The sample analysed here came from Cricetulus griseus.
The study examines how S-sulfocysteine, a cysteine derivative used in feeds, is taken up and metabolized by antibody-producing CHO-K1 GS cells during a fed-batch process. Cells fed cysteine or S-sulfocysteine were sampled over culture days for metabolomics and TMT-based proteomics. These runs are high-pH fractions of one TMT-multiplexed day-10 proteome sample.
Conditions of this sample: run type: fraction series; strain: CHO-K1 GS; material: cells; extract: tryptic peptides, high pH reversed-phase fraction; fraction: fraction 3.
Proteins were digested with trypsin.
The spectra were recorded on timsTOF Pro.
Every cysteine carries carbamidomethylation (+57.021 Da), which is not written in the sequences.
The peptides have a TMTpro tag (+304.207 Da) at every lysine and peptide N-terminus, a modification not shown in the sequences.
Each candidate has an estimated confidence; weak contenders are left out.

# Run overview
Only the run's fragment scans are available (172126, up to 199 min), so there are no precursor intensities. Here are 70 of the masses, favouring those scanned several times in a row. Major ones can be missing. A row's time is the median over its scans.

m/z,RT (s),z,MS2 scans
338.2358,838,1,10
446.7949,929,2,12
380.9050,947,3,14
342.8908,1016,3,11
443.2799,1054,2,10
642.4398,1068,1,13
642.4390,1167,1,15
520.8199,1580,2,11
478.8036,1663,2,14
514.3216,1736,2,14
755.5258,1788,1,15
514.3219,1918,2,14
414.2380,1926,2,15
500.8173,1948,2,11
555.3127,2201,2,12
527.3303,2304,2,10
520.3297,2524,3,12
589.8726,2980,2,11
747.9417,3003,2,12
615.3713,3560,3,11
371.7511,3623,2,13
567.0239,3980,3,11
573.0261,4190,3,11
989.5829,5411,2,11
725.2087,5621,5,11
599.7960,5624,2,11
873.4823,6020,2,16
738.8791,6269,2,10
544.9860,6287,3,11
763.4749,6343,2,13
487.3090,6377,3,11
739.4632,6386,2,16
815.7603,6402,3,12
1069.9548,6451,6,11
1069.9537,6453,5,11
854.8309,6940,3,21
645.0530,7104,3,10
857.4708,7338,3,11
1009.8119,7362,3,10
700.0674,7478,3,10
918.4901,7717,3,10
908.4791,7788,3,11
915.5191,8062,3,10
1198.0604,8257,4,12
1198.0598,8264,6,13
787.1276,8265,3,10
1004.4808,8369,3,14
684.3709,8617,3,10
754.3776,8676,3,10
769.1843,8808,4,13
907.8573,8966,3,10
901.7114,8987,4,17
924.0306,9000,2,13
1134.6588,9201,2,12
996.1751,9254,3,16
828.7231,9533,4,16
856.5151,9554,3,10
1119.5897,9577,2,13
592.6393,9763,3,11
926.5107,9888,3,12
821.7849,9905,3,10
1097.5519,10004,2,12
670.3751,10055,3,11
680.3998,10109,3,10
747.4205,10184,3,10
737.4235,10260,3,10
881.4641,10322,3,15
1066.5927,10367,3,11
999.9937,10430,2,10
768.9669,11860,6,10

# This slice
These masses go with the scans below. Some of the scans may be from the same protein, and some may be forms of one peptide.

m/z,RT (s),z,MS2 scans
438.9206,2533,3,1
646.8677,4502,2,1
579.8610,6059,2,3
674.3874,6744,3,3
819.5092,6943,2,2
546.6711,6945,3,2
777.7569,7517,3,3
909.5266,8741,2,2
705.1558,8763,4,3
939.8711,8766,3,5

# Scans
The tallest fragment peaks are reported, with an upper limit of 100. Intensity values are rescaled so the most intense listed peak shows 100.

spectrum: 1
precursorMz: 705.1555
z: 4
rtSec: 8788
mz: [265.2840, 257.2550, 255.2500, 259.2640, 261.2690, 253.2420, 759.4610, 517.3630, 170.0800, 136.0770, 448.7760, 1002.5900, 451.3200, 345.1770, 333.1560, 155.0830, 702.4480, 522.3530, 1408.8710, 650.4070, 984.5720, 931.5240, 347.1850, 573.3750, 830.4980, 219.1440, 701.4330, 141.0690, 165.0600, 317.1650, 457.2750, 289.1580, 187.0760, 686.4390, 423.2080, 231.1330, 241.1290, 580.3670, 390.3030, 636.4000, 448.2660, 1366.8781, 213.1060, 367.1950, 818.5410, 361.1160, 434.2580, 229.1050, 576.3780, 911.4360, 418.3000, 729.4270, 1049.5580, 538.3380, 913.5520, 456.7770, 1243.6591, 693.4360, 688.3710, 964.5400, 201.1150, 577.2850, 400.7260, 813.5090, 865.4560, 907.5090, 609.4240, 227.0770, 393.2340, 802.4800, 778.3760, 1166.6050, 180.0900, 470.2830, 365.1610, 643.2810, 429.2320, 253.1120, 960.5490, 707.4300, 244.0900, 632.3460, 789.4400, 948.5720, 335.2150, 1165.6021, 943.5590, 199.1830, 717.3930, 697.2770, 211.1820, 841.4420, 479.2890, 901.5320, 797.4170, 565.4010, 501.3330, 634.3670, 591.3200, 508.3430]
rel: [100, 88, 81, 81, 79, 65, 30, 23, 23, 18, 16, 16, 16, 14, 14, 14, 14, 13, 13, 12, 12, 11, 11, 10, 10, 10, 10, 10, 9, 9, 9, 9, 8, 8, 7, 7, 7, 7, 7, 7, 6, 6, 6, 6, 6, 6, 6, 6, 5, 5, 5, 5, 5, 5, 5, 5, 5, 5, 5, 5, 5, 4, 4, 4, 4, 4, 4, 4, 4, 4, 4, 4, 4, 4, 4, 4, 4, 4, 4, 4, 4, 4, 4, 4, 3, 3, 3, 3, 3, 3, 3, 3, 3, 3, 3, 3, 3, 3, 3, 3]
Identified fragments:
mz,ion
451.32,y1 +K
522.35,y2 +A
650.41,y3 +Q
907.51,y6 +GEA
964.54,y7 +G
1165.60,y9 +NS
688.37,y11++ +LP
418.30,b1 +L
517.36,b2 +V
702.45,b4 +GQ
759.46,b5 +G
830.50,b6 +A
1002.59,b8 +TA
1049.56,y19-H2O++
913.55,b7-H2O
984.57,b8-H2O
390.30,a1
1166.61,y9 M+1
Proposed sequence: LVGQGATAVLLDLPNSGGEAQAK
Conf.: 0.99
Runners-up: nothing close
Protein: 3-hydroxyacyl-CoA dehydrogenase type-2 (Hsd17b10, G3H7U0)

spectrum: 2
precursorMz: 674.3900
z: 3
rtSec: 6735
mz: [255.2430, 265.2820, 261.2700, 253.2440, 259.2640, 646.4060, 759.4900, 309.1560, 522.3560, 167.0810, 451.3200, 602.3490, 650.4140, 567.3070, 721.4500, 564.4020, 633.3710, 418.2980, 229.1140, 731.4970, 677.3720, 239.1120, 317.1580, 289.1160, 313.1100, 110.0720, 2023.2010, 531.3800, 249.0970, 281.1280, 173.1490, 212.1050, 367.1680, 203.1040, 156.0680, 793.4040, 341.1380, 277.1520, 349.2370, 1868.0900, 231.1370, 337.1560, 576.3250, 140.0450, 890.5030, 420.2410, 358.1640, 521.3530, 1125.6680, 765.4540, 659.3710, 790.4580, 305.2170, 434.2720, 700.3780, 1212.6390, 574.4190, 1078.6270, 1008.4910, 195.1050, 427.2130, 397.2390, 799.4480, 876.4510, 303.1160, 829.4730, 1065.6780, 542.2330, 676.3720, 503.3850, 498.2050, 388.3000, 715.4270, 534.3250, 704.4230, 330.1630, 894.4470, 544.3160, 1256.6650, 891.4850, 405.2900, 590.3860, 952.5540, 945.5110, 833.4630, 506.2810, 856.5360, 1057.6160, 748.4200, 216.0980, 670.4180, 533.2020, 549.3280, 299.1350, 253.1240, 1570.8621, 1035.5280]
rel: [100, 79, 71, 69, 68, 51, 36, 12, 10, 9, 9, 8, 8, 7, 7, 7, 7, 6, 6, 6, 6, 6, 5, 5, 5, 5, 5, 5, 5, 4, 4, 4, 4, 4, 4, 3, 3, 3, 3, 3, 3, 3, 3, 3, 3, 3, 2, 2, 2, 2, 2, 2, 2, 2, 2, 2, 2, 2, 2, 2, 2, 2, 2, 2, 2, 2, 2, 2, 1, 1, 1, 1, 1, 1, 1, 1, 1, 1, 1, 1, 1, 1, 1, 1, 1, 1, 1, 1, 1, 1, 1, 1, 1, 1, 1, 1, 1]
Compared with scan 1, the neutral mass is about 796.44 Da lighter. The peaks in common include that scan's b1, y1, y2 and y3.
Identified fragments:
mz,ion
451.32,y1 +K
522.36,y2 +A
650.41,y3 +Q
721.45,y4 +A
418.30,b1 +L
531.38,b2 +L
646.41,b3 +D
759.49,b4 +L
856.54,b5 +P
1057.62,b7 +NS
704.42,y4-NH3
833.46,y5-NH3
503.39,a2
731.50,a4
Proposed sequence: LLDLPNSGGEAQAK
Conf.: 0.99
Runners-up: nothing close
Protein: 3-hydroxyacyl-CoA dehydrogenase type-2 (Hsd17b10, G3H7U0)

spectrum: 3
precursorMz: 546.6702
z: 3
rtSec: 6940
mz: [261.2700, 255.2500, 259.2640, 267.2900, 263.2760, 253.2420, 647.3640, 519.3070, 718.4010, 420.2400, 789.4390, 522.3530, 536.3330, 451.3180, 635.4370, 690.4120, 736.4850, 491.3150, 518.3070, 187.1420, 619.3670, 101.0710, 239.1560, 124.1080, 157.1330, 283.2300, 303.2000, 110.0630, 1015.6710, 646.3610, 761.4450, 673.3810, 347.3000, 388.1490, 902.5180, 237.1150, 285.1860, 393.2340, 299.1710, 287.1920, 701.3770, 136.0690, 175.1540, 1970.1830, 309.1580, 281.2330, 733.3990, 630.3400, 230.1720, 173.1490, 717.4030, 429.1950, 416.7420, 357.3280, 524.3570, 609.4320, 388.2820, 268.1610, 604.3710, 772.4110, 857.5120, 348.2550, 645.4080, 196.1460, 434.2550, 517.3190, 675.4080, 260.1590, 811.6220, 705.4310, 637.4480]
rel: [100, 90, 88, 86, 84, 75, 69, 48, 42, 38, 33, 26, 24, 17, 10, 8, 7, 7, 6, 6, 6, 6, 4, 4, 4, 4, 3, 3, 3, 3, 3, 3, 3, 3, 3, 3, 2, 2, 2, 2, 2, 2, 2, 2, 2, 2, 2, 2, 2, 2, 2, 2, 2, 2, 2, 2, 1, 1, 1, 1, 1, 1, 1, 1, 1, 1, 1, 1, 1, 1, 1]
Identified fragments:
mz,ion
451.32,y1 +K
522.35,y2 +A
635.44,y3 +L
736.49,y4 +T
420.24,b1 +D
519.31,b2 +V
647.36,b3 +Q
718.40,b4 +A
789.44,b5 +A
902.52,b6 +L
630.34,b3-NH3
701.38,b4-NH3
772.41,b5-NH3
491.32,a2
619.37,a3
761.45,a5
299.17,VQA internal
101.07,imm. Q
Proposed sequence: DVQAALTLAK
Conf.: 0.99
Runners-up: nothing close
Protein: 3-hydroxyacyl-CoA dehydrogenase type-2 (Hsd17b10, G3H7U0)

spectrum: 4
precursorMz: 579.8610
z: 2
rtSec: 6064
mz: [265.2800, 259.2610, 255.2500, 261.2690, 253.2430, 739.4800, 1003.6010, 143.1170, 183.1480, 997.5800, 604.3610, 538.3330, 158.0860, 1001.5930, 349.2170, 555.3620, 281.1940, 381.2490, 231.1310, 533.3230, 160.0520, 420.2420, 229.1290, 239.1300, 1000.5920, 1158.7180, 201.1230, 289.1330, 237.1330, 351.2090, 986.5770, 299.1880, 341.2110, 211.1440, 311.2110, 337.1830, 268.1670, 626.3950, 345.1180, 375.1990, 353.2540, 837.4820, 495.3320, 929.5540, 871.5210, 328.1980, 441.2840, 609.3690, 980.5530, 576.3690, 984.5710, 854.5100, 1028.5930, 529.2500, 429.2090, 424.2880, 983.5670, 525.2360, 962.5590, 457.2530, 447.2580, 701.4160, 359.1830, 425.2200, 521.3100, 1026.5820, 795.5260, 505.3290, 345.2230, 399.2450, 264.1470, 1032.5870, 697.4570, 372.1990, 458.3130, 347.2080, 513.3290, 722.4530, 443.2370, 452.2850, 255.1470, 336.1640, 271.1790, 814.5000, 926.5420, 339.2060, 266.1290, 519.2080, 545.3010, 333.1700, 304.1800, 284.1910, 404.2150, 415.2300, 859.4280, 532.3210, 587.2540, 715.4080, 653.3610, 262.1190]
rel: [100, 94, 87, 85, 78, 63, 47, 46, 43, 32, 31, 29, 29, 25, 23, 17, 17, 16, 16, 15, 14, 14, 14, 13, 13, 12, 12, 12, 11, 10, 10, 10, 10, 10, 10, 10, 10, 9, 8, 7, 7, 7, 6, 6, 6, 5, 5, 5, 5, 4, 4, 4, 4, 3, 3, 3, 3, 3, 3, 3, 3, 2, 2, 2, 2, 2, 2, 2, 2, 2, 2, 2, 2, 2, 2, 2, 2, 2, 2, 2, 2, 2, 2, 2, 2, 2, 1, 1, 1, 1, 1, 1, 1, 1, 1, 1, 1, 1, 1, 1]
Identified fragments:
mz,ion
345.22,y3 +GIR
458.31,y4 +L
555.36,y5 +P
626.40,y6 +A
739.48,y7 +L
420.24,b1 +D
533.32,b2 +L
604.36,b3 +A
701.42,b4 +P
814.50,b5 +L
871.52,b6 +G
271.18,y2-NH3
328.20,y3-NH3
441.28,y4-NH3
538.33,y5-NH3
609.37,y6-NH3
722.45,y7-NH3
505.33,a2
576.37,a3
1158.72,p
Proposed sequence: DLAPLGIR
Conf.: 0.99
Runners-up: nothing close
Protein: 3-hydroxyacyl-CoA dehydrogenase type-2 (Hsd17b10, G3H7U0)

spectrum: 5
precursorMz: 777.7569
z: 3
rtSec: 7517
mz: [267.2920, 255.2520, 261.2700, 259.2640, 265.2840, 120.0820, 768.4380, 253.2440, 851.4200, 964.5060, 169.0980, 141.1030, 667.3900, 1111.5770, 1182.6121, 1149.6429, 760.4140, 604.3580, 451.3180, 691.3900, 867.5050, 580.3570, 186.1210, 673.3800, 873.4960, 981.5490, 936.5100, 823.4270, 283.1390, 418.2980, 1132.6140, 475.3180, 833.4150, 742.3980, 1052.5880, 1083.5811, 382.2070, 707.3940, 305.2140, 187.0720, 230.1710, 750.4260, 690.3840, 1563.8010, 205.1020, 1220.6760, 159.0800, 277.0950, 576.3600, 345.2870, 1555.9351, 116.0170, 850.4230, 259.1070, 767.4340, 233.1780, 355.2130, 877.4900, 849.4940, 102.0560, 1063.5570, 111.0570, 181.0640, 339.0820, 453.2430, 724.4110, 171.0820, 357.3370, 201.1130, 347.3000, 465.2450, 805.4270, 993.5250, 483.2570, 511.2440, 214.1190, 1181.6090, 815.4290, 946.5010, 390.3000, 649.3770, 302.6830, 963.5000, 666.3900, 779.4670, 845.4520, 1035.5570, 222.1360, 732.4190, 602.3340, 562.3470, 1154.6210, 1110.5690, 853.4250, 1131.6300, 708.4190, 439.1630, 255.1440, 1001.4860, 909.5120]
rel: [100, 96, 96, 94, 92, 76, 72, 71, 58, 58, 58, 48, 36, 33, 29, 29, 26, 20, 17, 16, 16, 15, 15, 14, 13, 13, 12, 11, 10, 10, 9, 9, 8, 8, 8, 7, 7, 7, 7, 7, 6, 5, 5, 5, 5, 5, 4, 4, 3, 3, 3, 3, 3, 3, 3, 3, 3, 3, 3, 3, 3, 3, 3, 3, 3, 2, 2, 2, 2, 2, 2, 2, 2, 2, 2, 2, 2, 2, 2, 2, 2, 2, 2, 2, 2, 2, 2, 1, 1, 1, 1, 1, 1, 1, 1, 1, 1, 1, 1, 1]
Identified fragments:
mz,ion
451.32,y1 +K
580.36,y2 +E
667.39,y3 +S
768.44,y4 +T
867.51,y5 +V
981.55,y6 +N
1052.59,y7 +A
1149.64,y8 +P
1220.68,y9 +A
418.30,b1 +L
475.32,b2 +G
604.36,b3 +E
691.39,b4 +S
851.42,b5 +C
964.51,b6 +L
1111.58,b7 +F
1182.61,b8 +A
1563.80,b12
562.35,y2-H2O
649.38,y3-H2O
750.43,y4-H2O
849.49,y5-H2O
1035.56,y7-NH3
1131.63,y8-H2O
1132.61,y8-NH3
602.33,y9-NH3++
673.38,b4-H2O
833.42,b5-H2O
946.50,b6-H2O
390.30,a1
576.36,a3
823.43,a5
936.51,a6
1083.58,a7
1154.62,a8
283.14,PAN internal
382.21,PANV internal
483.26,PANVT internal
102.06,imm. E
120.08,imm. F
305.21,intact tag
Proposed sequence: LGESCLFAPANVTSEK
Conf.: 0.99
Runners-up: nothing close
Protein: 3-hydroxyacyl-CoA dehydrogenase type-2 (Hsd17b10, G3H7U0)

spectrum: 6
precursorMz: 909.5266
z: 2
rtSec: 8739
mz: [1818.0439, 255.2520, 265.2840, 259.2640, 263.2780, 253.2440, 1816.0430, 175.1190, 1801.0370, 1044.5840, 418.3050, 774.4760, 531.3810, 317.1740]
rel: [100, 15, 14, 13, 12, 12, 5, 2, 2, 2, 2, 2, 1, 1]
Identified fragments:
mz,ion
175.12,y1 +R
1044.58,y9
418.31,b1 +I
531.38,b2 +I
774.48,b4 +EN
1818.04,p
Proposed sequence: IIENPFLNGEVIR
Conf.: 0.90
Runners-up: nothing close
Protein: 3-hydroxyacyl-CoA dehydrogenase type-2 (Hsd17b10, G3H7U0)

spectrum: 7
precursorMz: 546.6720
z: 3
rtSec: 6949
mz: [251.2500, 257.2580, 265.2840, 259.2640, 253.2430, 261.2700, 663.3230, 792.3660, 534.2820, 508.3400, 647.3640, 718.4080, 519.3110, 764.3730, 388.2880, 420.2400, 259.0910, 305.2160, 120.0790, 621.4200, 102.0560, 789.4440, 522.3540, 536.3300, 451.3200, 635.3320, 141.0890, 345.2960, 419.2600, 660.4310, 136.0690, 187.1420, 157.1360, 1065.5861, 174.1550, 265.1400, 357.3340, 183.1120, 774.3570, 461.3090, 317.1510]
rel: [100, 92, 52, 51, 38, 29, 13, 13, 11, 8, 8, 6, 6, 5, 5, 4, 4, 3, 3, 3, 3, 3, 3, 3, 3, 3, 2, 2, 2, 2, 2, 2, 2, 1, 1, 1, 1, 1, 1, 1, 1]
Same precursor as scan 3 and at about the same time. Shared peaks include that scan's b1, b2, b3, b4, b5, y1 and y2.
Identified fragments:
mz,ion
451.32,y1 +K
522.35,y2 +A
420.24,b1 +D
519.31,b2 +V
647.36,b3 +Q
718.41,b4 +A
789.44,b5 +A
305.22,intact tag
Proposed sequence: DVQAALTLAK
Conf.: 0.90
Runners-up: nothing close
Protein: 3-hydroxyacyl-CoA dehydrogenase type-2 (Hsd17b10, G3H7U0)

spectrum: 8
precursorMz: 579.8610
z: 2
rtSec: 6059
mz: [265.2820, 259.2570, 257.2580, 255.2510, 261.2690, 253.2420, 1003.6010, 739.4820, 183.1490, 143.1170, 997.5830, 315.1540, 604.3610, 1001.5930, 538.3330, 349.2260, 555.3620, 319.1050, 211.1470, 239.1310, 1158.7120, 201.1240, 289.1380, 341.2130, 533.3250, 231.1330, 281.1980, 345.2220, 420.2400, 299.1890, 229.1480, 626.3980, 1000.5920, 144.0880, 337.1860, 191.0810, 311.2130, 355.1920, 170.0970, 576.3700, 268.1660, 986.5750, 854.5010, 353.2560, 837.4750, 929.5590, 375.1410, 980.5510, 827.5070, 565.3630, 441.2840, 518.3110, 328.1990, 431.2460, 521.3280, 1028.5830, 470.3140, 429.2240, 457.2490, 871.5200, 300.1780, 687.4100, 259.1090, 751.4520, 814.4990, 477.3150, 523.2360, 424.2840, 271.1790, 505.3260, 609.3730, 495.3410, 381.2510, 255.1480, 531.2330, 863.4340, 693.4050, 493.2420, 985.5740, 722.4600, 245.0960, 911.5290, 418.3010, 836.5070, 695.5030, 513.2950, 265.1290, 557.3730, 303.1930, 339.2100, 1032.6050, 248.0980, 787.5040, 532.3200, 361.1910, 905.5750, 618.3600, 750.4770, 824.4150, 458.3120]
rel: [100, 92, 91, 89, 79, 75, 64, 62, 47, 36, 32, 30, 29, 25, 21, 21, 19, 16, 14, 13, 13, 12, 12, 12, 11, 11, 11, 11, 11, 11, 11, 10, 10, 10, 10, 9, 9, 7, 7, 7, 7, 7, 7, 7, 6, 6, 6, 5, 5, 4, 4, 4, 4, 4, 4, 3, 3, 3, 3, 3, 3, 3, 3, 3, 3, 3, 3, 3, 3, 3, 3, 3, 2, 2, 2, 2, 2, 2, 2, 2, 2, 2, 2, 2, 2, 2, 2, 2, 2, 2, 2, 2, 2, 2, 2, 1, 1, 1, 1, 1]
The same precursor as scan 4 and at about the same time. Shared peaks include that scan's b3, b5, b6, y3, y4, y5, y6 and y7.
Identified fragments:
mz,ion
345.22,y3 +GIR
458.31,y4 +L
555.36,y5 +P
626.40,y6 +A
739.48,y7 +L
420.24,b1 +D
533.33,b2 +L
604.36,b3 +A
814.50,b5 +PL
871.52,b6 +G
271.18,y2-NH3
328.20,y3-NH3
441.28,y4-NH3
538.33,y5-NH3
609.37,y6-NH3
722.46,y7-NH3
505.33,a2
576.37,a3
1158.71,p
Proposed sequence: DLAPLGIR
Conf.: 0.99
Runners-up: nothing close
Protein: 3-hydroxyacyl-CoA dehydrogenase type-2 (Hsd17b10, G3H7U0)

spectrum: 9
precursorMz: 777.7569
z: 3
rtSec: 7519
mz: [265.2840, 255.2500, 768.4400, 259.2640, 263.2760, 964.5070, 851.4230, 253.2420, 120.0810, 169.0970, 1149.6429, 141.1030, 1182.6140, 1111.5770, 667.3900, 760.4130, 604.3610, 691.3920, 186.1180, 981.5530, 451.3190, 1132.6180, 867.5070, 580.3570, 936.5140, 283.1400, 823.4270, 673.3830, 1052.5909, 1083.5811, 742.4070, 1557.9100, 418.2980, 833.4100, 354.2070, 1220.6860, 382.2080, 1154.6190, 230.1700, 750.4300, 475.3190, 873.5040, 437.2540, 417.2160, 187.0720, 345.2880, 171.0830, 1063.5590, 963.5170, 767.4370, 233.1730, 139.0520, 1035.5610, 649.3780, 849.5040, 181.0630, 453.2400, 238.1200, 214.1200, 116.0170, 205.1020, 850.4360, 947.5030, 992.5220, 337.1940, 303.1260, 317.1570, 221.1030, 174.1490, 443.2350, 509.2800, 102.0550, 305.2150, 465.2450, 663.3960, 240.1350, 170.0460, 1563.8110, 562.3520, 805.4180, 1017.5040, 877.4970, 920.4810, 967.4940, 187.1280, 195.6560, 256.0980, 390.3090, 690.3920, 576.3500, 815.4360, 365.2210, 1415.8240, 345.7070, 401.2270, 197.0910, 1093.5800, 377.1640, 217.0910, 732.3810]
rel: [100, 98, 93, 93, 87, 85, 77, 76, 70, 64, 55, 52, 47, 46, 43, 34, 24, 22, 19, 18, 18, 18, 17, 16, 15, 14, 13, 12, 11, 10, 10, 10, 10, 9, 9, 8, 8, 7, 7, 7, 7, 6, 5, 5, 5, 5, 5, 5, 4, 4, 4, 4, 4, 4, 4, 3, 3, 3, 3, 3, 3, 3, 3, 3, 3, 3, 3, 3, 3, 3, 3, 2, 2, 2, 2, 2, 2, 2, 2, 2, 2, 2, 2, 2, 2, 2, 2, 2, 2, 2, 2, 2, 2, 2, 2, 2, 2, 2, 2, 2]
Same precursor as scan 5 and at about the same time. The peaks in common include that scan's y2, y3, y4, y5, y6, y7, y8 and y9.
Identified fragments:
mz,ion
451.32,y1 +K
580.36,y2 +E
667.39,y3 +S
768.44,y4 +T
867.51,y5 +V
981.55,y6 +N
1052.59,y7 +A
1149.64,y8 +P
1220.69,y9 +A
418.30,b1 +L
475.32,b2 +G
604.36,b3 +E
691.39,b4 +S
851.42,b5 +C
964.51,b6 +L
1111.58,b7 +F
1182.61,b8 +A
1563.81,b12
562.35,y2-H2O
649.38,y3-H2O
750.43,y4-H2O
849.50,y5-H2O
1035.56,y7-NH3
1132.62,y8-NH3
673.38,b4-H2O
833.41,b5-H2O
663.40,a4
823.43,a5
936.51,a6
1083.58,a7
1154.62,a8
141.10,AP-CO internal
169.10,AP internal
187.07,GE internal
214.12,NV internal
240.14,APA internal
283.14,PAN internal
382.21,PANV internal
102.06,imm. E
120.08,imm. F
305.22,intact tag
Proposed sequence: LGESCLFAPANVTSEK
Conf.: 0.99
Runners-up: nothing close
Protein: 3-hydroxyacyl-CoA dehydrogenase type-2 (Hsd17b10, G3H7U0)

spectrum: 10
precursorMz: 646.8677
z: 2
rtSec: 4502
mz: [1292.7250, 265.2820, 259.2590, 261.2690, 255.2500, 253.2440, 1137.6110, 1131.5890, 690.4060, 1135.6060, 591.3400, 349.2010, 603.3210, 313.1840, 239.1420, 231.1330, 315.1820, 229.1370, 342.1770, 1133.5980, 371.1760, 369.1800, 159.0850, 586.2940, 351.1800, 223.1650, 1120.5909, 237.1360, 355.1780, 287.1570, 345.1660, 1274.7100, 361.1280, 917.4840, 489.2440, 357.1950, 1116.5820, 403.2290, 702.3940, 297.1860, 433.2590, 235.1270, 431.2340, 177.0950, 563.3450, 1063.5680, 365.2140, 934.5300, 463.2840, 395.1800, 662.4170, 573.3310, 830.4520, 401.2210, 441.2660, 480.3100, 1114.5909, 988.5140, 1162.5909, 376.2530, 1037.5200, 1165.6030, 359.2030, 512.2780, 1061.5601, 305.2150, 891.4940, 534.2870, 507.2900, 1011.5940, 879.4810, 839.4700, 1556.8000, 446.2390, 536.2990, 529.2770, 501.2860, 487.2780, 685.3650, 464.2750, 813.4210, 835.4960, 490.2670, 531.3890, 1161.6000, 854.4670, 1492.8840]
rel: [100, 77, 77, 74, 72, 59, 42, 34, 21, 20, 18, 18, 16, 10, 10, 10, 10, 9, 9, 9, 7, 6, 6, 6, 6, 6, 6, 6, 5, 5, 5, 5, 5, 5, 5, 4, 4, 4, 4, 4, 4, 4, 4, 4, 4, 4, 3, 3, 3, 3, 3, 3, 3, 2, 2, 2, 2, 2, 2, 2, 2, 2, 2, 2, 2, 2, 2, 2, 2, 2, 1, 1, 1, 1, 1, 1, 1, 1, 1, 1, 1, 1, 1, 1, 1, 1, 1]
Identified fragments:
mz,ion
359.20,y3 +PSR
603.32,y5 +PF
702.39,y6 +V
830.45,y7 +Q
917.48,y8 +S
376.25,b1 +A
463.28,b2 +S
591.34,b3 +Q
690.41,b4 +V
934.53,b6 +PF
342.18,y3-NH3
489.24,y4-NH3
586.29,y5-NH3
685.37,y6-NH3
813.42,y7-NH3
573.33,b3-H2O
563.35,a3
662.42,a4
1292.73,p
305.22,intact tag
Proposed sequence: ASQVPFPSR
Conf.: 0.75
Runners-up: nothing close
Protein: 3-hydroxyacyl-CoA dehydrogenase type-2 (Hsd17b10, G3H7U0), if the peptide is right

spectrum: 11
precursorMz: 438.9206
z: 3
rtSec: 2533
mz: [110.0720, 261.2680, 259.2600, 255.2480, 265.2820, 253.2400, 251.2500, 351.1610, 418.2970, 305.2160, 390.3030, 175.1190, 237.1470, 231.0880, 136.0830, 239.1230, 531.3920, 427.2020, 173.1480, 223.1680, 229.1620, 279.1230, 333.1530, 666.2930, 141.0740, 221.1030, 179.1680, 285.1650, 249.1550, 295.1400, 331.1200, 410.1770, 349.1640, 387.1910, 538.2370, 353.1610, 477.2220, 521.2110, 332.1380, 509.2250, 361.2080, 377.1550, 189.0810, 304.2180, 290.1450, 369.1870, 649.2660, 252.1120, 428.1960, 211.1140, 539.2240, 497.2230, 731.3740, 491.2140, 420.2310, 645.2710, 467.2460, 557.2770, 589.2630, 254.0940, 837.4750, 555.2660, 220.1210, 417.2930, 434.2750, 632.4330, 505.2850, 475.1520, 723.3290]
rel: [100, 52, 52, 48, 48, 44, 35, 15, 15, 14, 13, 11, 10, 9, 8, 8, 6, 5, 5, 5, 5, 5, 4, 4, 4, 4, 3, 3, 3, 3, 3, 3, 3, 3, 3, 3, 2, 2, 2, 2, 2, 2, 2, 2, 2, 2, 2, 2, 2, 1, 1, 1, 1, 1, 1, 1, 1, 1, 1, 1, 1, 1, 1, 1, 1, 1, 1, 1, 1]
Identified fragments:
mz,ion
175.12,y1 +R
290.15,y2 +D
427.20,y3 +H
555.27,y4 +Q
418.30,b1 +L
531.39,b2 +I
632.43,b3 +T
410.18,y3-NH3
538.24,y4-NH3
666.29,y5-NH3
333.15,y5-H2O++
390.30,a1
110.07,imm. H
305.22,intact tag
Proposed sequence: LITQQHDR
Conf.: 0.99
Runners-up: nothing close
Protein: GRIP and coiled-coil domain-containing protein 1 (Gcc1, G3GZ80)

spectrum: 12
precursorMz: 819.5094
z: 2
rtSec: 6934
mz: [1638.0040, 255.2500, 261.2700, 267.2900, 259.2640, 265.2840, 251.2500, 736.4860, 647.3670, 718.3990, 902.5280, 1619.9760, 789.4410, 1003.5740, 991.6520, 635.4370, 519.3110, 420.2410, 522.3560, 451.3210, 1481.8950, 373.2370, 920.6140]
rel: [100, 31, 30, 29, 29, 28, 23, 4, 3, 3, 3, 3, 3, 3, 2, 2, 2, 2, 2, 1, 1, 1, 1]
Same neutral mass as scan 7, at another charge and at about the same time. Recurring here: scan 7's b1, b2, b3, b4, b5, y1 and y2.
Identified fragments:
mz,ion
451.32,y1 +K
522.36,y2 +A
635.44,y3 +L
736.49,y4 +T
920.61,y6 +AL
991.65,y7 +A
420.24,b1 +D
519.31,b2 +V
647.37,b3 +Q
718.40,b4 +A
789.44,b5 +A
902.53,b6 +L
1003.57,b7 +T
1638.00,p
Proposed sequence: DVQAALTLAK
Conf.: 0.90
Runners-up: nothing close
Protein: 3-hydroxyacyl-CoA dehydrogenase type-2 (Hsd17b10, G3H7U0)

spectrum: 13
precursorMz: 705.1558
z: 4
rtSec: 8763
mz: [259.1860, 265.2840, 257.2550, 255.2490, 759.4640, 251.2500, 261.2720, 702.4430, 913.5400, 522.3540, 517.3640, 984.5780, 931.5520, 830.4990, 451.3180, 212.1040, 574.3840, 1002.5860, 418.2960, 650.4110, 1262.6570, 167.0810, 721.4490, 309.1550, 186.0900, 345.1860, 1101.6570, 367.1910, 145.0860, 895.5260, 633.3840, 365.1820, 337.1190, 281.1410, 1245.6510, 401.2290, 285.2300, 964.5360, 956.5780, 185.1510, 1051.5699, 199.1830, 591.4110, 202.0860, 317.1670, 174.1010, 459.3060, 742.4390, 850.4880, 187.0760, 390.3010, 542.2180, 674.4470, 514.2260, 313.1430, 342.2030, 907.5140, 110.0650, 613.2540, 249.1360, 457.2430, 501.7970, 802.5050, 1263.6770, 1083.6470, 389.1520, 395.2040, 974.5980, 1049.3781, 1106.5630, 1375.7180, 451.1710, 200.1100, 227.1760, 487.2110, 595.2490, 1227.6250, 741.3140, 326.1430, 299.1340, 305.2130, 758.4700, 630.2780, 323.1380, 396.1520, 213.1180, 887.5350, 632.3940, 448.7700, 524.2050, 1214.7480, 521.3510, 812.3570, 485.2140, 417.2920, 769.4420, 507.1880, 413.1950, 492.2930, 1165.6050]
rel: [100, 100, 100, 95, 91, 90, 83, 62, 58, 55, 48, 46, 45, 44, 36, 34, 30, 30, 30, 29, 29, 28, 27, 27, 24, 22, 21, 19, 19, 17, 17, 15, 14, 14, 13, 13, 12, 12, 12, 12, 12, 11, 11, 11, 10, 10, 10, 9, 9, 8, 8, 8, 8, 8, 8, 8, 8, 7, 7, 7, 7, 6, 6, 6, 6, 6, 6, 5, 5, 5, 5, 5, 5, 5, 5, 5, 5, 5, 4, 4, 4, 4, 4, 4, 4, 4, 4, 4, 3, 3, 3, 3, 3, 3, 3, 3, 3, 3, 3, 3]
Same precursor as scan 1 and at about the same time. Recurring here: scan 1's b6, b8, y1, y2, y3, y6, y7 and y9.
Identified fragments:
mz,ion
451.32,y1 +K
522.35,y2 +A
650.41,y3 +Q
721.45,y4 +A
850.49,y5 +E
907.51,y6 +G
964.54,y7 +G
1051.57,y8 +S
1165.61,y9 +N
1262.66,y10 +P
418.30,b1 +L
517.36,b2 +V
574.38,b3 +G
702.44,b4 +Q
759.46,b5 +G
830.50,b6 +A
931.55,b7 +T
1002.59,b8 +A
1101.66,b9 +V
1214.75,b10 +L
633.38,y3-NH3
742.44,b5-NH3
913.54,b7-H2O
984.58,b8-H2O
1083.65,b9-H2O
390.30,a1
674.45,a4
802.51,a6
212.10,PN internal
227.18,LL internal
299.13,PNS internal
342.20,LLD internal
542.22,PNSGGE internal
305.21,intact tag
Proposed sequence: LVGQGATAVLLDLPNSGGEAQAK
Conf.: 0.99
Runners-up: nothing close
Protein: 3-hydroxyacyl-CoA dehydrogenase type-2 (Hsd17b10, G3H7U0)

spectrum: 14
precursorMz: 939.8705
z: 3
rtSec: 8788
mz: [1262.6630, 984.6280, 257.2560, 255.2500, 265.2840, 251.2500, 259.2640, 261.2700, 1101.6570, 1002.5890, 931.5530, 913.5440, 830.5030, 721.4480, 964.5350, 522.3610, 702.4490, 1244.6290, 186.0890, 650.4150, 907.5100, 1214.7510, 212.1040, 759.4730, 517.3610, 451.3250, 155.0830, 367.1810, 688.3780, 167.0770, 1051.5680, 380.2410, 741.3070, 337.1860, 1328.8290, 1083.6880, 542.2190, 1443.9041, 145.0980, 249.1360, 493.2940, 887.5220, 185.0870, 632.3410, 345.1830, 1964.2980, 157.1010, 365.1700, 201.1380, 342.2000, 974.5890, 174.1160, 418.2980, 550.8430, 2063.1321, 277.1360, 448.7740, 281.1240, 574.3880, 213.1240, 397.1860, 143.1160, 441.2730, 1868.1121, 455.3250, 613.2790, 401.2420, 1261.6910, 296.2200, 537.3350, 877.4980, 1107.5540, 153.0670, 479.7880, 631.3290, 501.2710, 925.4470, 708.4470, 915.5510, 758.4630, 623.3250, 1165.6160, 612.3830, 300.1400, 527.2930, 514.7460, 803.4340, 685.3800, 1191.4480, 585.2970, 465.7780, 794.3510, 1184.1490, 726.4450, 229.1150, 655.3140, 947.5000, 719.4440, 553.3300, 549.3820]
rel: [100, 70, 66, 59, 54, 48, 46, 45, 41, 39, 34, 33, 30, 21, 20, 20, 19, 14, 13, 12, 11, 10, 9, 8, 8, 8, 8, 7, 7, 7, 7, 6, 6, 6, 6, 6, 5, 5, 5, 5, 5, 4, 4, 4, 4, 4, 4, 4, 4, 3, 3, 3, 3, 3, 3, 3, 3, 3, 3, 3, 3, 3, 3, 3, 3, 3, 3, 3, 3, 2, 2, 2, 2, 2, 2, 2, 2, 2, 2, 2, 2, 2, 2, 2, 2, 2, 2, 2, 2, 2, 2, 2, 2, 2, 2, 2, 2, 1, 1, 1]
The same neutral mass as scan 1, at another charge and at about the same time. Recurring here: scan 1's b8, y1, y2, y3, y6, y7, y9 and y11++.
Identified fragments:
mz,ion
451.33,y1 +K
522.36,y2 +A
650.42,y3 +Q
721.45,y4 +A
907.51,y6 +GE
964.54,y7 +G
1051.57,y8 +S
1165.62,y9 +N
1262.66,y10 +P
688.38,y11++ +L
418.30,b1 +L
517.36,b2 +V
574.39,b3 +G
702.45,b4 +Q
759.47,b5 +G
830.50,b6 +A
931.55,b7 +T
1002.59,b8 +A
1101.66,b9 +V
1214.75,b10 +L
947.50,y7-NH3
623.33,y10-NH3++
913.54,b7-H2O
974.59,a8
186.09,GQ internal
212.10,PN internal
342.20,LLD internal
441.27,VLLD internal
542.22,PNSGGE internal
Proposed sequence: LVGQGATAVLLDLPNSGGEAQAK
Conf.: 0.99
Runners-up: nothing close
Protein: 3-hydroxyacyl-CoA dehydrogenase type-2 (Hsd17b10, G3H7U0)

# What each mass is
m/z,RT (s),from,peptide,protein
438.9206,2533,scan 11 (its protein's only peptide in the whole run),LITQQHDR,Gcc1 (rests on one peptide)
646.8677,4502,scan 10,ASQVPFPSR (uncertain),"Hsd17b10, if the peptide is right"
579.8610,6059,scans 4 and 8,DLAPLGIR,Hsd17b10
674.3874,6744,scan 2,LLDLPNSGGEAQAK,Hsd17b10
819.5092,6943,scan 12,DVQAALTLAK,Hsd17b10
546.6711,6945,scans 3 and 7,DVQAALTLAK,Hsd17b10
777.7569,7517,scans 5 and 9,LGESCLFAPANVTSEK,Hsd17b10
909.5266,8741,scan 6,IIENPFLNGEVIR,Hsd17b10
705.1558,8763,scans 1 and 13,LVGQGATAVLLDLPNSGGEAQAK,Hsd17b10
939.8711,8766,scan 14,LVGQGATAVLLDLPNSGGEAQAK,Hsd17b10

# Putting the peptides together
- Scans 1, 2, 3, 4, 5, 6, 7, 8, 9, 12, 13 and 14: 6 peptides of 3-hydroxyacyl-CoA dehydrogenase type-2 (Hsd17b10, G3H7U0). These scans cover residues 30-52, 54-79, 185-192 and 240-252 of its 261 residues. Scan 10 may belong here too.